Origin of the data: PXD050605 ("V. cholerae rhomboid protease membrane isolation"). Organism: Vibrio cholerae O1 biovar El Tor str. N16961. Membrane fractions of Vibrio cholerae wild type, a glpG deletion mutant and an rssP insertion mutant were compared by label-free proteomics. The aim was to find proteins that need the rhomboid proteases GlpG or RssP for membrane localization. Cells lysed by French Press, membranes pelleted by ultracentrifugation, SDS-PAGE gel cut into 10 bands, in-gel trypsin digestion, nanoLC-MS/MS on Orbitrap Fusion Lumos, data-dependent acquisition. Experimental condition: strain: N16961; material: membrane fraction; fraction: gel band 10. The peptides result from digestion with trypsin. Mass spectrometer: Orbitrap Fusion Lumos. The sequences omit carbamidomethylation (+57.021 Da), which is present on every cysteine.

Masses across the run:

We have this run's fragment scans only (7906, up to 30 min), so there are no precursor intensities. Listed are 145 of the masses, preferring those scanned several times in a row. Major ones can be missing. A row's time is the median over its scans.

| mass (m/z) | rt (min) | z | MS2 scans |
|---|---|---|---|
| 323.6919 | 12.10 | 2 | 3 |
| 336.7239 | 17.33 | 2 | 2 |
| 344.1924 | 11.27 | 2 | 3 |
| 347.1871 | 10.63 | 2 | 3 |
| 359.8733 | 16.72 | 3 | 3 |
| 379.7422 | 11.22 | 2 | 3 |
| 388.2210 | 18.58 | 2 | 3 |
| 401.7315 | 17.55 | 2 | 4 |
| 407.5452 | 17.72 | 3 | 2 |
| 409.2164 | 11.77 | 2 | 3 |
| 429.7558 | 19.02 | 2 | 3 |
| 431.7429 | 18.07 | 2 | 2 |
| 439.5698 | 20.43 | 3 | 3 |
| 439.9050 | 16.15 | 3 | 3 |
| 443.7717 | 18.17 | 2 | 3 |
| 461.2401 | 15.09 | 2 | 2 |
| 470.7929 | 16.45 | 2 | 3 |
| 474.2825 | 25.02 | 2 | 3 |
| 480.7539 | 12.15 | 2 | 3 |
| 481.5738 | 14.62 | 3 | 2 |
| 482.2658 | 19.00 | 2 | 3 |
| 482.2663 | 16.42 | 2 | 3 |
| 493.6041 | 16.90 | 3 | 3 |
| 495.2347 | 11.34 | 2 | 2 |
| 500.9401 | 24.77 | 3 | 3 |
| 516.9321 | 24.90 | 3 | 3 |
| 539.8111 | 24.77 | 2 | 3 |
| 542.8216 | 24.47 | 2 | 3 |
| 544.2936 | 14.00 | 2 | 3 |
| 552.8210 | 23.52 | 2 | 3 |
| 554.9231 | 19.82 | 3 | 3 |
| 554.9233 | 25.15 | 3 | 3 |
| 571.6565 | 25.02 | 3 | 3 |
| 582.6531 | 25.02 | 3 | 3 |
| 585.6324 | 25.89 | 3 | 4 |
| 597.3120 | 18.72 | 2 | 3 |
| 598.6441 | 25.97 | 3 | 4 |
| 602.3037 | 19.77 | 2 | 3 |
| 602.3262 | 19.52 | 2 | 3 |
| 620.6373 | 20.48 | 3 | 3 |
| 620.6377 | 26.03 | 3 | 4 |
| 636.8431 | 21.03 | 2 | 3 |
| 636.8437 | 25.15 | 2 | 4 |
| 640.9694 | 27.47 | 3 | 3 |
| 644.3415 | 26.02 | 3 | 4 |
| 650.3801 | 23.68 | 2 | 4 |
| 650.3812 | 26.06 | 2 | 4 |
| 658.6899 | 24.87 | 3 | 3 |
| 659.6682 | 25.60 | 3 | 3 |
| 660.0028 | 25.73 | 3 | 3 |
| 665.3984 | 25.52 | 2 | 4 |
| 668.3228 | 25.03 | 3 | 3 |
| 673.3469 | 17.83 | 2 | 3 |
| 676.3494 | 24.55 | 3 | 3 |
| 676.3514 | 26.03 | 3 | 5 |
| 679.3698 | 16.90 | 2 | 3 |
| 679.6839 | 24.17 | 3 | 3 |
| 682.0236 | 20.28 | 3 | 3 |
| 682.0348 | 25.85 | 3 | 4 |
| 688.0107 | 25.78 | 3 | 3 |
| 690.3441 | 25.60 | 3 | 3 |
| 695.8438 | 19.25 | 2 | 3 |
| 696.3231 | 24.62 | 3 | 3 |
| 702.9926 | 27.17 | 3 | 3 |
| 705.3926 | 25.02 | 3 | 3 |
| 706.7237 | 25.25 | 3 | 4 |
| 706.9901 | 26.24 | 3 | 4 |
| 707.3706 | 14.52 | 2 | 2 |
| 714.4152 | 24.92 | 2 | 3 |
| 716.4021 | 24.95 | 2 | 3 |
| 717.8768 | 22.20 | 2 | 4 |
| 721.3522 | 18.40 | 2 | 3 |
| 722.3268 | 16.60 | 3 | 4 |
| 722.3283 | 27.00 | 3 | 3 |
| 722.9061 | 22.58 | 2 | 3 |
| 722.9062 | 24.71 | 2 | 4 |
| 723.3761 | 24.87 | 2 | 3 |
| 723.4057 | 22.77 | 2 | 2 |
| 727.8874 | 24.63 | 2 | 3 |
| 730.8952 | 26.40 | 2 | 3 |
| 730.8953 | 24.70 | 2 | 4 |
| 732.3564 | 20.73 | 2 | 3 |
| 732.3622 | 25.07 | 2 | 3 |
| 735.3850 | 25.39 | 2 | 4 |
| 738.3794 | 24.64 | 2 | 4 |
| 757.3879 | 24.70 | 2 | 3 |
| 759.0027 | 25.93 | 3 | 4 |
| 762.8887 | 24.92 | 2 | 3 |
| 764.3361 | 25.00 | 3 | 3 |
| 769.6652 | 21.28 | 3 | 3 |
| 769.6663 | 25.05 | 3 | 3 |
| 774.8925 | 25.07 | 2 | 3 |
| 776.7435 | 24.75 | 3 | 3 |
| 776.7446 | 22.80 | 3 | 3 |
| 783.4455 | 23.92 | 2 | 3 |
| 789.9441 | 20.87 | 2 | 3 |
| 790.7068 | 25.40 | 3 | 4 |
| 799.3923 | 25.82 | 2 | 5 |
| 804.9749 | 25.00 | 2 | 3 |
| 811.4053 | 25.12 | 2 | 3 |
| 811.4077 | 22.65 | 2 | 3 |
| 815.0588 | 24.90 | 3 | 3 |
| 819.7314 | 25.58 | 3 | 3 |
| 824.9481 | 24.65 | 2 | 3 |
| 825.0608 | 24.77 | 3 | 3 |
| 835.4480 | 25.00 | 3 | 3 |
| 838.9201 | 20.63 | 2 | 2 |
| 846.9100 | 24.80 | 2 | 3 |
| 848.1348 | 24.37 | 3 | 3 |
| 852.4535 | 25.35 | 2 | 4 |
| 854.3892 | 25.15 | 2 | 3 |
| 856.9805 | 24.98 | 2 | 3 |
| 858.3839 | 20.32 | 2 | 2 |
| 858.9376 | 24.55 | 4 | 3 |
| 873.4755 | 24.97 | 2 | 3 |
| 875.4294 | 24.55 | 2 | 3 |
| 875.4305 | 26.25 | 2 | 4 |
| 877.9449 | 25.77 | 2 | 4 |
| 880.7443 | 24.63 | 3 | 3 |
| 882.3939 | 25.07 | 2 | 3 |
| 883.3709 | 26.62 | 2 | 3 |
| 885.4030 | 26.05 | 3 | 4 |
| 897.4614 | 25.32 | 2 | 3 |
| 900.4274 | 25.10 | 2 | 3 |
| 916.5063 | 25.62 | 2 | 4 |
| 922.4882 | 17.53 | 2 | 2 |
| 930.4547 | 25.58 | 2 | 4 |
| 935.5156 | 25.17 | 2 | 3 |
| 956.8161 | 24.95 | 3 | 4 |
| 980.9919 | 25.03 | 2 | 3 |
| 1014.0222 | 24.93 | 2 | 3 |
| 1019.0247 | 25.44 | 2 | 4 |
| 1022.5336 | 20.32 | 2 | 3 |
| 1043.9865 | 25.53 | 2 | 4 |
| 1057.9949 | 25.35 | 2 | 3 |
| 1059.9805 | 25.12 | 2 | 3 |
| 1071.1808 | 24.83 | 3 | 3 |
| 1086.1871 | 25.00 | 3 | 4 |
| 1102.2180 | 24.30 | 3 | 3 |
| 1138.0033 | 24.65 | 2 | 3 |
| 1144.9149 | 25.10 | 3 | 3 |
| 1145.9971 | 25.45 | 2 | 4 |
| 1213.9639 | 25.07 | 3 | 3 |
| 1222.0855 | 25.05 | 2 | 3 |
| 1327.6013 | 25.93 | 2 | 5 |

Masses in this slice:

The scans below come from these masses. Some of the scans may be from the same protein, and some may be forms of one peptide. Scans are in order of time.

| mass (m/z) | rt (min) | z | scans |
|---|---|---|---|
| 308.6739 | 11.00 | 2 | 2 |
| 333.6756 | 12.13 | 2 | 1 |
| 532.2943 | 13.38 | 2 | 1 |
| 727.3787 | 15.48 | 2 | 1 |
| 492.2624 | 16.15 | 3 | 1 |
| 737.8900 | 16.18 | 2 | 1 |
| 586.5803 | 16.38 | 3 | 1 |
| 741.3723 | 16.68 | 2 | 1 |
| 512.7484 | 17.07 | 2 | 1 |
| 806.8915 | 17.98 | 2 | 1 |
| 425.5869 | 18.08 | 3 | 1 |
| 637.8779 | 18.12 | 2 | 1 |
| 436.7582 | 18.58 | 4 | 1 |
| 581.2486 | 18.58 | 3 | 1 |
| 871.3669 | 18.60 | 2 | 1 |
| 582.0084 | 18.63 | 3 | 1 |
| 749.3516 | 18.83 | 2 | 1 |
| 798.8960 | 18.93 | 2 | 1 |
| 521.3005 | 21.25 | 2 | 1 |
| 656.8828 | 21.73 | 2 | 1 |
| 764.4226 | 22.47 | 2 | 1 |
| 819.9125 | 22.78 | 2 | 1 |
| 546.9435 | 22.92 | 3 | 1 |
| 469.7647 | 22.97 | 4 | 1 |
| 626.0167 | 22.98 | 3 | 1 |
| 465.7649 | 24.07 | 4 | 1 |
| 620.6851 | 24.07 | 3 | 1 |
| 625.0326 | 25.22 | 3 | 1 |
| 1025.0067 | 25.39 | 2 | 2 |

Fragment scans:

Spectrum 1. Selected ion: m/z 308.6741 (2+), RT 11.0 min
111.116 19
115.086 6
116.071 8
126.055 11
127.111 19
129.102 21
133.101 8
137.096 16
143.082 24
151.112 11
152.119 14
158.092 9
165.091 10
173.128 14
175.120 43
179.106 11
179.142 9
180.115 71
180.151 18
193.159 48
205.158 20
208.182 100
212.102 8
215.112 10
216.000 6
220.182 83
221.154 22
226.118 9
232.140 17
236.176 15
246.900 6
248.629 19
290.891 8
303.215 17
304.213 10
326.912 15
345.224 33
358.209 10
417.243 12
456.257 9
Peaks accounted for: none made
First choice: unassigned

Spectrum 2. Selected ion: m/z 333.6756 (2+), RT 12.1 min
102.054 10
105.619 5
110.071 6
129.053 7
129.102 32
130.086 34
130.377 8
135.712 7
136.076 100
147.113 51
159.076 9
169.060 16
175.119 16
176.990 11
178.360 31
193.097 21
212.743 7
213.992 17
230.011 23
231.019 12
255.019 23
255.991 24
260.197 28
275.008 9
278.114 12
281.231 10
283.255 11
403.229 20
Peaks accounted for: none made
First choice: no reliable match

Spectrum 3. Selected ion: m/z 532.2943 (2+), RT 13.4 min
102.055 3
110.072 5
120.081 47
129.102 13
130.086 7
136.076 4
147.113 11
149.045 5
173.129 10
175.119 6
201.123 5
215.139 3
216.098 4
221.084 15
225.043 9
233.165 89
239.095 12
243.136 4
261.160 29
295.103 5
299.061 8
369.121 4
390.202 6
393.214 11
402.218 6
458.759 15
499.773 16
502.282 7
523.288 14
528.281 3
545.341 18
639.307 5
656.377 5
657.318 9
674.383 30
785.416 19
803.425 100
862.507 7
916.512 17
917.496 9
Peaks accounted for:
  147.113 y1
  545.341 y5
  674.383 y6
  803.425 y7
  402.218 y7++
  916.512 y8
  458.759 y8++
  261.160 b2
  390.202 b3
  129.102 y1-H2O
  130.086 y1-NH3
  656.377 y6-H2O
  785.416 y7-H2O
  393.214 y7-H2O++
  233.165 a2
  523.288 precursor-H2O++
  215.139 internal LE-CO
  243.136 internal LE
  102.055 imm(E)
  120.081 imm(F)
First choice: FLEEGNKVK
Confidence: near certain
Source protein: Translation initiation factor IF-3 (infC, O68844)

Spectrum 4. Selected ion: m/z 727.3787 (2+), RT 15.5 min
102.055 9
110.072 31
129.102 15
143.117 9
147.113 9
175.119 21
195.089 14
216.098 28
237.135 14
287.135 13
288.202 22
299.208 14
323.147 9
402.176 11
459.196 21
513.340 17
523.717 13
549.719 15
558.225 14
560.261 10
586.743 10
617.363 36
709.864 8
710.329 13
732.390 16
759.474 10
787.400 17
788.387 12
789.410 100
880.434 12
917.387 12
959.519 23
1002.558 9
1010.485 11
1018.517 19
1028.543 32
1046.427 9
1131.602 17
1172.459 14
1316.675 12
Peaks accounted for:
  175.119 y1
  1018.517 y9
  1131.602 y10
  1316.675 y12
  195.089 b2
  323.147 b3
  110.072 imm(H)
First choice: HGQISDDNITVVR
Confidence: very likely
Source protein: 6,7-dimethyl-8-ribityllumazine synthase (ribH, Q9KPU4)

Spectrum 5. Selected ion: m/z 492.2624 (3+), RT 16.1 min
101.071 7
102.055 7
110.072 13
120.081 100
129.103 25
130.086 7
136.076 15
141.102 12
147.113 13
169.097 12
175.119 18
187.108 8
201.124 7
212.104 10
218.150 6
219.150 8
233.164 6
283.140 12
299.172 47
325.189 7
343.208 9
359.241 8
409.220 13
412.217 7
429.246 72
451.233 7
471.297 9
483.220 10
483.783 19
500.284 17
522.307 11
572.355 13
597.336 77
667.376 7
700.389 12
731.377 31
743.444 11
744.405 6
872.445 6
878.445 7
Peaks accounted for:
  147.113 y1
  218.150 y2
  429.246 y4
  500.284 y5
  597.336 y6
  299.172 y6++
  744.405 y7
  731.377 b7
  878.445 b8
  129.103 y1-H2O
  130.086 y1-NH3
  201.124 y2-NH3
  412.217 y4-NH3
  667.376 b7-CH4SO
  141.102 internal PA-CO
  169.097 internal PA
  212.104 internal PN
  283.140 internal APN
  451.233 internal PAPNA
  102.055 imm(E)
  120.081 imm(F)
First choice: M[Oxidation]KVIEGGFPAPNAK
Confidence: very likely
Source protein: 6,7-dimethyl-8-ribityllumazine synthase (ribH, Q9KPU4)

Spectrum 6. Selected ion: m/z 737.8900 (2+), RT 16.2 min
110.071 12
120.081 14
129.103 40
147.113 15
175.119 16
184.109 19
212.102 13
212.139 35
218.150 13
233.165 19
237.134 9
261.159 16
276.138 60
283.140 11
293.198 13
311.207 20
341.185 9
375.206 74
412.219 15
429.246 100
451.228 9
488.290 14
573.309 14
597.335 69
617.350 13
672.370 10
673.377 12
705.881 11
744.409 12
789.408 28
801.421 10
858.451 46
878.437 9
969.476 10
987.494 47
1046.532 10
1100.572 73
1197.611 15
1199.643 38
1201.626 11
Same neutral mass as scan 5, in a different charge state and at about the same time. Recurring here: that scan's b8, y1, y2, y4, y6 and y7.
Peaks accounted for:
  147.113 y1
  218.150 y2
  429.246 y4
  597.335 y6
  744.409 y7
  801.421 y8
  858.451 y9
  987.494 y10
  1100.572 y11
  1199.643 y12
  276.138 b2
  375.206 b3
  488.290 b4
  878.437 b8
  1046.532 b10
  129.103 y1-H2O
  412.219 y4-NH3
  969.476 y10-H2O
  212.139 b2-CH4SO
  311.207 b3-CH4SO
  184.109 internal PN-CO
  212.102 internal PN
  283.140 internal APN
  451.228 internal PAPNA
  120.081 imm(F)
First choice: M[Oxidation]KVIEGGFPAPNAK
Confidence: near certain
Source protein: 6,7-dimethyl-8-ribityllumazine synthase (ribH, Q9KPU4)

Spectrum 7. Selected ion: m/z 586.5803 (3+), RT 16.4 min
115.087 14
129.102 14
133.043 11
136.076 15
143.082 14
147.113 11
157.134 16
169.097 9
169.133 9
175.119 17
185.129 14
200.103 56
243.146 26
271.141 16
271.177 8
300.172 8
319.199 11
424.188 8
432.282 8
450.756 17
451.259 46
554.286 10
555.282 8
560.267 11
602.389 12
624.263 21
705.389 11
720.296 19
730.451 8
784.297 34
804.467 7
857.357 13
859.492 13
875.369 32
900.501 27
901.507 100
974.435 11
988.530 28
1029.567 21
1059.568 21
Peaks accounted for:
  147.113 y1
  624.263 y5
  784.297 y6
  875.369 b8
  974.435 b9
  129.102 y1-H2O
  243.146 y2-H2O
  560.267 y5-CH4SO
  720.296 y6-CH4SO
  857.357 b8-H2O
  133.043 imm(C(cam))
  136.076 imm(Y)
First choice: GGTPHFDYVCSEM[Oxidation]NK
Confidence: very likely
Source protein: 6,7-dimethyl-8-ribityllumazine synthase (ribH, Q9KPU4)

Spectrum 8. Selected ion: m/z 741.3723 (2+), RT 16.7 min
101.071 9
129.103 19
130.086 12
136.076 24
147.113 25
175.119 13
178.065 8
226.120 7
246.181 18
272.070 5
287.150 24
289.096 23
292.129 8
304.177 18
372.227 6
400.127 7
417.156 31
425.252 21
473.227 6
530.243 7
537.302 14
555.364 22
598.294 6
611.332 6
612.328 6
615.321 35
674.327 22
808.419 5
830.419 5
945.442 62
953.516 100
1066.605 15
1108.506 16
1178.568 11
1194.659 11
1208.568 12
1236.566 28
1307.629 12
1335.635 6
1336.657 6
Peaks accounted for:
  147.113 y1
  246.181 y2
  537.302 y4
  808.419 y7
  1178.568 y11
  304.177 b2
  674.327 b6
  830.419 b8
  945.442 b9
  473.227 b9++
  1108.506 b10
  1236.566 b11
  1335.635 b12
  129.103 y1-H2O
  130.086 y1-NH3
  287.150 b2-NH3
  1208.568 a11
  292.129 internal YQ
  101.071 imm(Q)
  136.076 imm(Y)
First choice: FRPGTDVGDYQVK
Confidence: near certain
Source protein: Translation initiation factor IF-3 (infC, O68844)

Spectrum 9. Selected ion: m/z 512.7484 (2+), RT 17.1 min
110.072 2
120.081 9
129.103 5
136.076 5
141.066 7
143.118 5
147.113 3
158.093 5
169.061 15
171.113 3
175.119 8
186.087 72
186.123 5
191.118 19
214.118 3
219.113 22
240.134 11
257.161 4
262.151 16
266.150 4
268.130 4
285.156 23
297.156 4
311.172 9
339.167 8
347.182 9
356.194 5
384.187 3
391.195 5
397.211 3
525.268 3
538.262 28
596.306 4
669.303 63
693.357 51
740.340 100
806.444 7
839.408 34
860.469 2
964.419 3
Peaks accounted for:
  175.119 y1
  262.151 y2
  391.195 y3
  538.262 y4
  669.303 y5
  740.340 y6
  839.408 y7
  186.087 b2
  285.156 b3
  356.194 b4
  169.061 b2-NH3
  268.130 b3-NH3
  339.167 b4-NH3
  158.093 a2
  257.161 a3
  143.118 internal VA-CO
  171.113 internal VA
  186.123 internal NV-CO
  214.118 internal NV
  120.081 imm(F)
First choice: ANVAMFESR
Confidence: near certain
Source protein: Large ribosomal subunit protein bL9 (rplI, Q9KUY9)
Looks chimeric with: AFIPAQSYK (2+, m/z 512.78): y1 147.113, b2 219.113, y3 397.211, y4 525.268, y5 596.306, y6 693.357, y7 806.444

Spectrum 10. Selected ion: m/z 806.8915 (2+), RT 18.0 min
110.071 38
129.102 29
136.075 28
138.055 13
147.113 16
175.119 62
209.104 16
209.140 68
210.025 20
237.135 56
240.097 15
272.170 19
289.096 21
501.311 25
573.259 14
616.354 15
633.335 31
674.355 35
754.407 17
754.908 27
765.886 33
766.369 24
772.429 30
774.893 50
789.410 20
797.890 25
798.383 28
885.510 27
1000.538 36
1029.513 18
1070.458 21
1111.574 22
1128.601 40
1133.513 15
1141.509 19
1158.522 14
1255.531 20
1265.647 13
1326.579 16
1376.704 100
Peaks accounted for:
  175.119 y1
  501.311 y4
  772.429 y7
  885.510 y8
  1000.538 y9
  1128.601 y10
  1265.647 y11
  633.335 y11++
  754.407 y7-H2O
  1111.574 y10-NH3
  774.893 precursor-CH4SO++
  797.890 precursor-H2O++
  798.383 precursor-NH3++
  110.071 imm(H)
First choice: EM[Oxidation]AHQDIGVDVLNR
Confidence: near certain
Source protein: Translation initiation factor IF-3 (infC, O68844)

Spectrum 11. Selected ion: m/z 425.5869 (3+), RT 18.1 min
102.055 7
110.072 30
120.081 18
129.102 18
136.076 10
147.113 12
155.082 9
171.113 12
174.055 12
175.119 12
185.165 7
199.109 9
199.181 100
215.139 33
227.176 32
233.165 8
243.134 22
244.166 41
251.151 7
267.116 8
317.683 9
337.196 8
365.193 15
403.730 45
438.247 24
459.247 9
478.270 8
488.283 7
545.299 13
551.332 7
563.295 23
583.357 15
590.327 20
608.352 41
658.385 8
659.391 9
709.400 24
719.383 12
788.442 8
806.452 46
Peaks accounted for:
  147.113 y1
  244.166 y2
  438.247 y4
  551.332 y5
  608.352 y6
  709.400 y7
  806.452 y8
  403.730 y8++
  227.176 b2
  129.102 y1-H2O
  788.442 y8-H2O
  459.247 y9-H2O++
  199.181 a2
  171.113 internal GL
  199.109 internal PT
  215.139 internal IE-CO
  243.134 internal IE
  365.193 internal GLGH
  563.295 internal PTGLGH
  102.055 imm(E)
  110.072 imm(H)
First choice: LIIEPTGLGHPK
Confidence: near certain
Source protein: CobW C-terminal domain-containing protein (VC_A0527, Q9KM61)

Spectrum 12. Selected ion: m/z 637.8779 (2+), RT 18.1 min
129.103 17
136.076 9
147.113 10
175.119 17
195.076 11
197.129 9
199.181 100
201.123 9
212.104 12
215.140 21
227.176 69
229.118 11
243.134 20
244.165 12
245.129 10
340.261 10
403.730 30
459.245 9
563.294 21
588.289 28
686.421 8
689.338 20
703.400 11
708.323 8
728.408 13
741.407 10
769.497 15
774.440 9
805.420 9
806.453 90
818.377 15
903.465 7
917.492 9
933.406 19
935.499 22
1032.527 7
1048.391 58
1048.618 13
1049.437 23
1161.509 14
Same neutral mass as scan 11, in a different charge state and at about the same time. Recurring here: that scan's b2, y1, y2, y8 and y8++.
Peaks accounted for:
  147.113 y1
  244.165 y2
  806.453 y8
  403.730 y8++
  935.499 y9
  227.176 b2
  340.261 b3
  129.103 y1-H2O
  917.492 y9-H2O
  459.245 y9-H2O++
  199.181 a2
  215.140 internal IE-CO
  243.134 internal IE
  563.294 internal PTGLGH
First choice: LIIEPTGLGHPK
Confidence: very likely
Source protein: CobW C-terminal domain-containing protein (VC_A0527, Q9KM61)

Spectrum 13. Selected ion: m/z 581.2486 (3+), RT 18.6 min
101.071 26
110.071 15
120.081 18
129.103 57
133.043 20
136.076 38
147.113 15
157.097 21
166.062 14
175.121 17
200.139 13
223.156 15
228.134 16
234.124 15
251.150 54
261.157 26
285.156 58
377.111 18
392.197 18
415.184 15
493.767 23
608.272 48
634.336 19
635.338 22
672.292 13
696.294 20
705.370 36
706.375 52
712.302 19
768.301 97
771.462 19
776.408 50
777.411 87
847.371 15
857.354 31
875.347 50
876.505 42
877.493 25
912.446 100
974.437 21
Relative to scan 7, the neutral mass is about 16.00 Da lighter. The peaks in common include scan 7's b9 and y1. Moved by the same mass: scan 7's y5 to 608.272, y6 to 768.301.
Peaks accounted for:
  147.113 y1
  261.157 y2
  392.197 y3
  608.272 y5
  768.301 y6
  712.302 b7
  974.437 b9
  129.103 y1-H2O
  857.354 b8-H2O
  377.111 internal CSE
  110.071 imm(H)
  120.081 imm(F)
  133.043 imm(C(cam))
  136.076 imm(Y)
First choice: GGTPHFDYVCSEMNK
Confidence: very likely
Source protein: 6,7-dimethyl-8-ribityllumazine synthase (ribH, Q9KPU4)
Looks chimeric with: GVQVAAMTNLR (2+, m/z 580.32): b2 157.097, y1 175.121, b3 285.156, y5 634.336, y6 705.370, y7 776.408

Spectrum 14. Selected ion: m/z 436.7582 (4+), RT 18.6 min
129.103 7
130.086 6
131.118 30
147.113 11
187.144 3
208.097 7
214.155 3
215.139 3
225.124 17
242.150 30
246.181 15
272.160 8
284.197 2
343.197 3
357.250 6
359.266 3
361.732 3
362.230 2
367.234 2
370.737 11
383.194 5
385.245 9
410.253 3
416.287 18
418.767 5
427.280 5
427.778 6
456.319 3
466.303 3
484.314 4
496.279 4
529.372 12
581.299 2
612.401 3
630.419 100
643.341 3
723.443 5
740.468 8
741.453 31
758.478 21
Peaks accounted for:
  147.113 y1
  581.299 y5
  129.103 y1-H2O
  130.086 y1-NH3
First choice: TTAILHLLATKPAHEK
Confidence: toss-up
Source protein: CobW C-terminal domain-containing protein (VC_A0527, Q9KM61), if the peptide is right
Looks chimeric with: LQTLGLVK (2+, m/z 436.28): b2 242.150, y2 246.181, b3 343.197, y3 359.266, y4 416.287, y5 529.372, y6 630.419, y7 758.478

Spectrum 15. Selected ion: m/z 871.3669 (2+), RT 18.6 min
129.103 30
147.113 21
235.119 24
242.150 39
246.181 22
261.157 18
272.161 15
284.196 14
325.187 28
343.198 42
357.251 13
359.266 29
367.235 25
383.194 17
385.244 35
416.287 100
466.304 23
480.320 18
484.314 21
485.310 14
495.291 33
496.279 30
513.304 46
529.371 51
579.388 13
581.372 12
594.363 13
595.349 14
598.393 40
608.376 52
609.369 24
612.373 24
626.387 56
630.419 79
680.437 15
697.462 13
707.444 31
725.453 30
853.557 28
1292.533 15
Peaks accounted for:
  147.113 y1
  261.157 y2
  1292.533 y10
  129.103 y1-H2O
First choice: GGTPHFDYVCSEMNK
Confidence: toss-up
Source protein: 6,7-dimethyl-8-ribityllumazine synthase (ribH, Q9KPU4), if the peptide is right

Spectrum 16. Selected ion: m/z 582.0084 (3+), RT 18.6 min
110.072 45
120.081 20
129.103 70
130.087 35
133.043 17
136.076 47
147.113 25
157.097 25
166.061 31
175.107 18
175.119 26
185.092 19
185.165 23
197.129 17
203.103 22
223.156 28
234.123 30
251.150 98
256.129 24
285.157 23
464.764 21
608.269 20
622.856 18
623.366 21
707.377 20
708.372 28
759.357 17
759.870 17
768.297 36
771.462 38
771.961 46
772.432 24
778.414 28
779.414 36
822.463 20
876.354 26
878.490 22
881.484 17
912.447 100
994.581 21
Peaks accounted for:
  147.113 y1
  881.484 y8
  622.856 y11++
  771.462 y14++
  203.103 b2
  129.103 y1-H2O
  130.087 y1-NH3
  185.092 b2-H2O
  256.129 b3-H2O
  175.107 a2
  110.072 imm(H)
  771.961 y14++ isotope
First choice: TTAILHLLATKPAHEK
Confidence: very likely
Source protein: CobW C-terminal domain-containing protein (VC_A0527, Q9KM61)

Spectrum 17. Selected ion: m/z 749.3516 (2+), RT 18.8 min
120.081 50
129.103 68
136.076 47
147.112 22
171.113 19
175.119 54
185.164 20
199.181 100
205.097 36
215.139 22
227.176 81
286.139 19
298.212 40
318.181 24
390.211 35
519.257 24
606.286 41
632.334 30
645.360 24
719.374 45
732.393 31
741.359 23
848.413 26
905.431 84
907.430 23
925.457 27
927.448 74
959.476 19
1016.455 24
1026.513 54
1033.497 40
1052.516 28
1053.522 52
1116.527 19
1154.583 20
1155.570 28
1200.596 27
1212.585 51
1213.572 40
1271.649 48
Peaks accounted for:
  175.119 y1
  390.211 y3
  606.286 y5
  719.374 y6
  848.413 y7
  905.431 y8
  1033.497 y9
  205.097 b2
  318.181 b3
  1016.455 y9-NH3
  1116.527 y10-CH4SO
  120.081 imm(F)
First choice: FGLM[Oxidation]QGEITDNTR
Confidence: near certain
Source protein: Purine-binding chemotaxis protein CheW (VC_2059, Q9KQE1)

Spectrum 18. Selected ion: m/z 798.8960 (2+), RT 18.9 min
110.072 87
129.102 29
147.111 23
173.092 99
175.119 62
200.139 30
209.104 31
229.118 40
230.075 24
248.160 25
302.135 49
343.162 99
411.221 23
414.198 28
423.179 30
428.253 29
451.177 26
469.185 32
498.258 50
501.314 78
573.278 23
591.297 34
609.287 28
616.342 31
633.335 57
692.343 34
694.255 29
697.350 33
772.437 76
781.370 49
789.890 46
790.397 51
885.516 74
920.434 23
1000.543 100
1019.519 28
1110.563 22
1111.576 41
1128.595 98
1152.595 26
Compared with scan 10, the neutral mass is about 15.99 Da lighter. The peaks in common include that scan's y1, y4, y7, y8, y9, y10 and y11++.
Peaks accounted for:
  175.119 y1
  501.314 y4
  616.342 y5
  772.437 y7
  885.516 y8
  1000.543 y9
  1128.595 y10
  633.335 y11++
  469.185 b4
  1111.576 y10-NH3
  451.177 b4-H2O
  694.255 b6-H2O
  789.890 precursor-H2O++
  209.104 internal AH
  229.118 internal DI
  414.198 internal QDIG
  110.072 imm(H)
  790.397 precursor-H2O++ isotope
First choice: EMAHQDIGVDVLNR
Confidence: near certain
Source protein: Translation initiation factor IF-3 (infC, O68844)

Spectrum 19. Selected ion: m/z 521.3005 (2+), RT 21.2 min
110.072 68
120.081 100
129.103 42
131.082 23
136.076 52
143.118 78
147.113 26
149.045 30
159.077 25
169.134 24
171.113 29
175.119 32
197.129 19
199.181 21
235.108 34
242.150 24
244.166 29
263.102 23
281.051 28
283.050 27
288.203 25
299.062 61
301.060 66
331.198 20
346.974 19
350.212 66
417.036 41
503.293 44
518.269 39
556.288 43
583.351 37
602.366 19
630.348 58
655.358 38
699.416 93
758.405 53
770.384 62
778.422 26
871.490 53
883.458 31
Peaks accounted for:
  147.113 y1
  244.166 y2
  331.198 y3
  630.348 y6
  758.405 y7
  871.490 y8
  171.113 b2
  129.103 y1-H2O
  143.118 a2
First choice: GILQDIASPK
Confidence: near certain
Source protein: HemY protein (VC_0117, Q9KVM4)

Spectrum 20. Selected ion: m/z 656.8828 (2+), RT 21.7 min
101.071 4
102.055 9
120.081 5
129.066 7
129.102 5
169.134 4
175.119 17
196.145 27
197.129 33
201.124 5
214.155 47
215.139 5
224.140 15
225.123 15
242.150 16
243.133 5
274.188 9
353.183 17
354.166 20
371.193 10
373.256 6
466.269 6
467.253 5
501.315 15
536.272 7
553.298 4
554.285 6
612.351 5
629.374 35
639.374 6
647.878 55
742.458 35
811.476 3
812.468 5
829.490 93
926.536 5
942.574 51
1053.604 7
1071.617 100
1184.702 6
Peaks accounted for:
  175.119 y1
  274.188 y2
  373.256 y3
  501.315 y4
  629.374 y5
  742.458 y6
  829.490 y7
  942.574 y8
  1071.617 y9
  1184.702 y10
  242.150 b2
  371.193 b3
  612.351 y5-NH3
  811.476 y7-H2O
  812.468 y7-NH3
  1053.604 y9-H2O
  224.140 b2-H2O
  225.123 b2-NH3
  353.183 b3-H2O
  354.166 b3-NH3
  466.269 b4-H2O
  467.253 b4-NH3
  553.298 b5-H2O
  554.285 b5-NH3
  101.071 a1
  214.155 a2
  647.878 precursor-H2O++
  201.124 internal LS
  215.139 internal IE-CO
  243.133 internal IE
  102.055 imm(E)
First choice: QIELSLQQVVR
Confidence: near certain
Source protein: Anti-sigma B factor antagonist, putative (VC_2516, Q9KP60)

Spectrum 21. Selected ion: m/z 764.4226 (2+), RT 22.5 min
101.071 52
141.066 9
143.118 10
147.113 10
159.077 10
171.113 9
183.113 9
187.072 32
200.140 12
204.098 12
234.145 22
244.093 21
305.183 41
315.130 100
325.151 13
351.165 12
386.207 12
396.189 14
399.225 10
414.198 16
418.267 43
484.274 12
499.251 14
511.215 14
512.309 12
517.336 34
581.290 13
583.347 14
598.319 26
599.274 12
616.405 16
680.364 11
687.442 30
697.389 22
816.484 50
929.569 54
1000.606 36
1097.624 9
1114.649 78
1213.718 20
Peaks accounted for:
  147.113 y1
  234.145 y2
  305.183 y3
  418.267 y4
  517.336 y5
  616.405 y6
  687.442 y7
  816.484 y8
  929.569 y9
  1000.606 y10
  1114.649 y11
  1213.718 y12
  187.072 b2
  315.130 b3
  414.198 b4
  599.274 b6
  1097.624 y11-NH3
  396.189 b4-H2O
  511.215 b5-NH3
  159.077 a2
  386.207 a4
  143.118 internal AV-CO
  171.113 internal AV
  244.093 internal DQ
  399.225 internal EAVV
  101.071 imm(Q)
First choice: ADQVNALEAVVIASK
Confidence: near certain
Source protein: Large ribosomal subunit protein bL9 (rplI, Q9KUY9)

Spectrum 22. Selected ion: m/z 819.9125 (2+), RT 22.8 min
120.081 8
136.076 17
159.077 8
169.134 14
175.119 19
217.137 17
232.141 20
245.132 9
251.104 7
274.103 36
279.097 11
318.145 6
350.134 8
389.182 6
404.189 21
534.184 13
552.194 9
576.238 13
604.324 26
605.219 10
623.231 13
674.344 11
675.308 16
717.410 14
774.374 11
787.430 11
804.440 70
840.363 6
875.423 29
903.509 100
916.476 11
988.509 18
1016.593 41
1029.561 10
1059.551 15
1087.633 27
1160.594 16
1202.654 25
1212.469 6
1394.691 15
Peaks accounted for:
  175.119 y1
  604.324 y5
  717.410 y6
  804.440 y7
  903.509 y8
  1016.593 y9
  1087.633 y10
  1202.654 y11
  159.077 b2
  274.103 b3
  552.194 b5
  623.231 b6
  534.184 b5-H2O
  605.219 b6-H2O
  251.104 internal DY-CO
  279.097 internal DY
  350.134 internal YDA
  136.076 imm(Y)
First choice: TGDYDAIVSLGCVIR
Confidence: near certain
Source protein: 6,7-dimethyl-8-ribityllumazine synthase (ribH, Q9KPU4)
Looks chimeric with: HSIMENQMDGSVVLEITAETPR (3+, m/z 819.73): y6 674.344, y7 787.430, b7 840.363, y8 916.476, y9 1029.561

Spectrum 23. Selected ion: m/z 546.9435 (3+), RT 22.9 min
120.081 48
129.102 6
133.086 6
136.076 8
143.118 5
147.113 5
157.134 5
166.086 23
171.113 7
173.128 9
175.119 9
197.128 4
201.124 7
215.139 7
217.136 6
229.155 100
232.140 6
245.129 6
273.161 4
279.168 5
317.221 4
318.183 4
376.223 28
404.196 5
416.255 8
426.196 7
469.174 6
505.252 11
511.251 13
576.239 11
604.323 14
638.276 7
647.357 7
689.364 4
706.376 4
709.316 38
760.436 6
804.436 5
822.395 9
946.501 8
The same neutral mass as scan 22, at another charge and at about the same time. Recurring here: scan 22's y1, y5 and y7.
Peaks accounted for:
  175.119 y1
  604.323 y5
  804.436 y7
  136.076 imm(Y)
First choice: TGDYDAIVSLGCVIR
Confidence: toss-up
Source protein: 6,7-dimethyl-8-ribityllumazine synthase (ribH, Q9KPU4), if the peptide is right

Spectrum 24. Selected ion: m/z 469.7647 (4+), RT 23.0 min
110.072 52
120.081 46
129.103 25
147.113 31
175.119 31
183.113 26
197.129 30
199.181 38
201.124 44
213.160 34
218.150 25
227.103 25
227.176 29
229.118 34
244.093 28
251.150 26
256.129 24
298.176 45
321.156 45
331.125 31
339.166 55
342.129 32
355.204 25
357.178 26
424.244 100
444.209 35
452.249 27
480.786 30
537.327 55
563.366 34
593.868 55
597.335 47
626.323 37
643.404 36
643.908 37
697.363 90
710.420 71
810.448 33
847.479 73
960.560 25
Peaks accounted for:
  147.113 y1
  218.150 y2
  597.335 y5
  710.420 y6
  847.479 y7
  424.244 y7++
  960.560 y8
  480.786 y8++
  537.327 y9++
  593.868 y10++
  643.404 y11++
  229.118 b2
  444.209 b5
  129.103 y1-H2O
  201.124 a2
  199.181 internal LL-CO
  213.160 internal VL
  227.176 internal LL
  251.150 internal IH
  331.125 internal DSAG
  110.072 imm(H)
  643.908 y11++ isotope
First choice: IDSAGM[Oxidation]VLLIHLIEHAK
Confidence: near certain
Source protein: Anti-sigma B factor antagonist, putative (VC_2516, Q9KP60)

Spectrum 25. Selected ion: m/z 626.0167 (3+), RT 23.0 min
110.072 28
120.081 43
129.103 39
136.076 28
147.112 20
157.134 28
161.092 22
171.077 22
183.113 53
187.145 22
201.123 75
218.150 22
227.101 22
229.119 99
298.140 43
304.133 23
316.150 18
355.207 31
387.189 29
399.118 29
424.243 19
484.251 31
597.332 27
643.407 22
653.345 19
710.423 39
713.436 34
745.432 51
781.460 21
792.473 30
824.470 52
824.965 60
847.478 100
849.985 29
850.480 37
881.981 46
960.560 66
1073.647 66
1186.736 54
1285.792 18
The same neutral mass as scan 24, at another charge and at about the same time. Recurring here: that scan's y1, y2, y5, y6, y7, y7++, y8 and y11++.
Peaks accounted for:
  147.112 y1
  218.150 y2
  355.207 y3
  484.251 y4
  597.332 y5
  710.423 y6
  847.478 y7
  424.243 y7++
  960.560 y8
  1073.647 y9
  1186.736 y10
  1285.792 y11
  643.407 y11++
  745.432 y13++
  824.470 y15++
  881.981 y16++
  229.119 b2
  316.150 b3
  387.189 b4
  129.103 y1-H2O
  713.436 y13-CH4SO++
  792.473 y15-CH4SO++
  849.985 y16-CH4SO++
  298.140 b3-H2O
  201.123 a2
  304.133 internal GM[Oxidation]V
  110.072 imm(H)
  824.965 y15++ isotope
  850.480 y16-CH4SO++ isotope
First choice: IDSAGM[Oxidation]VLLIHLIEHAK
Confidence: near certain
Source protein: Anti-sigma B factor antagonist, putative (VC_2516, Q9KP60)

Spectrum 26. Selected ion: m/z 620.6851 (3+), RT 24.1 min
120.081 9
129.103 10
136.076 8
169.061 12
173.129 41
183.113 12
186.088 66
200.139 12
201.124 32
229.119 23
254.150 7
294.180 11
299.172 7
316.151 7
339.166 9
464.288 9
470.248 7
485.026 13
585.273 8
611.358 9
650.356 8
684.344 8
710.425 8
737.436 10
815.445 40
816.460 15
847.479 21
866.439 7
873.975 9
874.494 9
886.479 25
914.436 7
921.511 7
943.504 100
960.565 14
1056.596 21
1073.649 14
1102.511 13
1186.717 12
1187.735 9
Against scan 25, this peptide measures about 15.99 Da lighter. The peaks in common include scan 25's b2, b3, y6, y7, y8 and y9. Moved by the same mass, divided by the ion's charge: scan 25's y13++ to 737.436, y16++ to 873.975.
Peaks accounted for:
  299.172 y5++
  710.425 y6
  847.479 y7
  960.565 y8
  1073.649 y9
  737.436 y13++
  873.975 y16++
  229.119 b2
  316.151 b3
  129.103 y1-H2O
  200.139 y2-H2O
  201.124 a2
First choice: IDSAGMVLLIHLIEHAK
Confidence: near certain
Source protein: Anti-sigma B factor antagonist, putative (VC_2516, Q9KP60)
Looks chimeric with: SLSIEDISTTEVDGHTR (3+, m/z 620.64): y4 470.248, y5 585.273, y6 684.344, y8 914.436, y10 1102.511

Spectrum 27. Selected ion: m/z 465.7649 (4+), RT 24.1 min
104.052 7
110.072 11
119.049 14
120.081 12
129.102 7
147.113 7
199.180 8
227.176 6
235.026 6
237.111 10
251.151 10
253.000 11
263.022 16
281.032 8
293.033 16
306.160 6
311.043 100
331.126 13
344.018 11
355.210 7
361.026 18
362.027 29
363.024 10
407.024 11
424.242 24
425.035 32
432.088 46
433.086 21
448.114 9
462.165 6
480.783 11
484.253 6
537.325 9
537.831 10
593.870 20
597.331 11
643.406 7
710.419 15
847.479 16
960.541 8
Compared with scan 25, the neutral mass is about 16.00 Da lighter. Shared peaks include scan 25's y1, y3, y4, y5, y6, y7, y7++ and y11++.
Peaks accounted for:
  147.113 y1
  355.210 y3
  484.253 y4
  597.331 y5
  710.419 y6
  847.479 y7
  424.242 y7++
  480.783 y8++
  537.325 y9++
  593.870 y10++
  643.406 y11++
  129.102 y1-H2O
  331.126 internal DSAG
  104.052 imm(M)
  110.072 imm(H)
  537.831 y9++ isotope
First choice: IDSAGMVLLIHLIEHAK
Confidence: near certain
Source protein: Anti-sigma B factor antagonist, putative (VC_2516, Q9KP60)

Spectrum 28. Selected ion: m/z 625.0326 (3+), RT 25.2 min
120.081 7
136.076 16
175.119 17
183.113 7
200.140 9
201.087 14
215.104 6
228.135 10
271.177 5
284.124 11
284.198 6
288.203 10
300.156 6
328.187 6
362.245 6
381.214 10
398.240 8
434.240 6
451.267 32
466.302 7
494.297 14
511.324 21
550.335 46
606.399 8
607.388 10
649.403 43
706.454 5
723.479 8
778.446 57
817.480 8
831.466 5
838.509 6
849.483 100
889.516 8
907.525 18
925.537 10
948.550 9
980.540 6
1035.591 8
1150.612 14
Peaks accounted for:
  175.119 y1
  288.203 y2
  451.267 y3
  550.335 y4
  649.403 y5
  778.446 y6
  849.483 y7
  948.550 y8
  1035.591 y9
  1150.612 y10
  228.135 b2
  398.240 b4
  511.324 b5
  723.479 b7
  838.509 b8
  925.537 b9
  271.177 y2-NH3
  434.240 y3-NH3
  831.466 y7-H2O
  381.214 b4-NH3
  494.297 b5-NH3
  606.399 b6-H2O
  607.388 b6-NH3
  706.454 b7-NH3
  907.525 b9-H2O
  200.140 a2
  201.087 internal AE
  215.104 internal VD
  284.198 internal IGI
  300.156 internal VAE
  328.187 internal LVD
  136.076 imm(Y)
First choice: QVIGILVDSVAEVVYLR
Confidence: near certain
Source protein: Purine-binding chemotaxis protein CheW (VC_2059, Q9KQE1)

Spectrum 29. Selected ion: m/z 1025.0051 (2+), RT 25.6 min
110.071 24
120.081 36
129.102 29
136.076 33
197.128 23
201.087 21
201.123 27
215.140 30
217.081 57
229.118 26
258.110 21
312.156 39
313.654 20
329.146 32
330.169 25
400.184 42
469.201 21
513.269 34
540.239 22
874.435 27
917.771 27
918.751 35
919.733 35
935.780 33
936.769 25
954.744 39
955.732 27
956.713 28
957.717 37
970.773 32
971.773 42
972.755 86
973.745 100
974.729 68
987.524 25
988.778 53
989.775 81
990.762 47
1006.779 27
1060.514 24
Peaks accounted for:
  258.110 b3
  329.146 b4
  400.184 b5
  513.269 b6
  1060.514 b11
First choice: GAEAALSALEM[Oxidation]INVLSEIDS
Confidence: very likely
Source protein: 6,7-dimethyl-8-ribityllumazine synthase (ribH, Q9KPU4)

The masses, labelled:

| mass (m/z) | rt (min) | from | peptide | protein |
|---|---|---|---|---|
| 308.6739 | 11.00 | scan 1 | unlabelled | - |
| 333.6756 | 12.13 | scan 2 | unlabelled | - |
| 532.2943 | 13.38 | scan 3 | FLEEGNKVK | infC |
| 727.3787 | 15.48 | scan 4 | HGQISDDNITVVR | ribH |
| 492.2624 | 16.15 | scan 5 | M[Oxidation]KVIEGGFPAPNAK | ribH |
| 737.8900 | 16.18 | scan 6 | M[Oxidation]KVIEGGFPAPNAK | ribH |
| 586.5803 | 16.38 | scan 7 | GGTPHFDYVCSEM[Oxidation]NK | ribH |
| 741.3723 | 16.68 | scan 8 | FRPGTDVGDYQVK | infC |
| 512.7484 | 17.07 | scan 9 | ANVAMFESR | rplI |
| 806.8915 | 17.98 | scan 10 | EM[Oxidation]AHQDIGVDVLNR | infC |
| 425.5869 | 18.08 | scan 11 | LIIEPTGLGHPK | CobW C-terminal domain-containing protein (Q9KM61) |
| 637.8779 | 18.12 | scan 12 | LIIEPTGLGHPK | CobW C-terminal domain-containing protein (Q9KM61) |
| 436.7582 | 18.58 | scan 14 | TTAILHLLATKPAHEK (uncertain) | CobW C-terminal domain-containing protein (Q9KM61), if the peptide is right |
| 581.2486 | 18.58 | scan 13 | GGTPHFDYVCSEMNK | ribH |
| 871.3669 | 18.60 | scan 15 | GGTPHFDYVCSEMNK (uncertain) | ribH, if the peptide is right |
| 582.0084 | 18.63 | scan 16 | TTAILHLLATKPAHEK | CobW C-terminal domain-containing protein (Q9KM61) |
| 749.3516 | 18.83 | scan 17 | FGLM[Oxidation]QGEITDNTR | Purine-binding chemotaxis protein CheW (Q9KQE1) |
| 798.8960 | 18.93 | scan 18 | EMAHQDIGVDVLNR | infC |
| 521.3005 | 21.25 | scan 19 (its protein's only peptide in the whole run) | GILQDIASPK | HemY protein (Q9KVM4) (rests on one peptide) |
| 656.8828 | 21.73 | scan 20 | QIELSLQQVVR | Anti-sigma B factor antagonist, putative (Q9KP60) |
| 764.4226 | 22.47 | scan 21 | ADQVNALEAVVIASK | rplI |
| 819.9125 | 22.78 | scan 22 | TGDYDAIVSLGCVIR | ribH |
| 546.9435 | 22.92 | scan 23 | TGDYDAIVSLGCVIR (uncertain) | ribH, if the peptide is right |
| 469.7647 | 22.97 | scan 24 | IDSAGM[Oxidation]VLLIHLIEHAK | Anti-sigma B factor antagonist, putative (Q9KP60) |
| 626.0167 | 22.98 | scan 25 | IDSAGM[Oxidation]VLLIHLIEHAK | Anti-sigma B factor antagonist, putative (Q9KP60) |
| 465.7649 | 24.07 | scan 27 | IDSAGMVLLIHLIEHAK | Anti-sigma B factor antagonist, putative (Q9KP60) |
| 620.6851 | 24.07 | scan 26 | IDSAGMVLLIHLIEHAK | Anti-sigma B factor antagonist, putative (Q9KP60) |
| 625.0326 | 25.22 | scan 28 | QVIGILVDSVAEVVYLR | Purine-binding chemotaxis protein CheW (Q9KQE1) |
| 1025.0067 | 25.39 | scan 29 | GAEAALSALEM[Oxidation]INVLSEIDS | ribH |

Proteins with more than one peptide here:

- Scans 3, 8, 10 and 18: 3 peptides of Translation initiation factor IF-3 (infC, O68844). These scans cover residues 102-114, 121-129 and 138-151 of its 183 residues.
- Scans 4, 5, 6, 7, 13, 22 and 29: 5 peptides of 6,7-dimethyl-8-ribityllumazine synthase (ribH, Q9KPU4). These scans cover residues 1-14, 41-53, 70-99 and 137-156 of its 156 residues. Scans 15 and 23 may belong here too.
- Scans 9 and 21: 2 peptides of Large ribosomal subunit protein bL9 (rplI, Q9KUY9). These scans cover residues 42-50 and 69-83 of its 149 residues.
- Scans 11, 12 and 16: 2 peptides of CobW C-terminal domain-containing protein (VC_A0527, Q9KM61). These scans cover residues 19-34 and 90-101 of its 329 residues. Scan 14 may belong here too.
- Scans 17 and 28: 2 peptides of Purine-binding chemotaxis protein CheW (VC_2059, Q9KQE1). These scans cover residues 87-99 and 108-124 of its 174 residues.
- Scans 20, 24, 25, 26 and 27: 2 peptides of Anti-sigma B factor antagonist, putative (VC_2516, Q9KP60). These scans cover residues 41-68 of its 109 residues.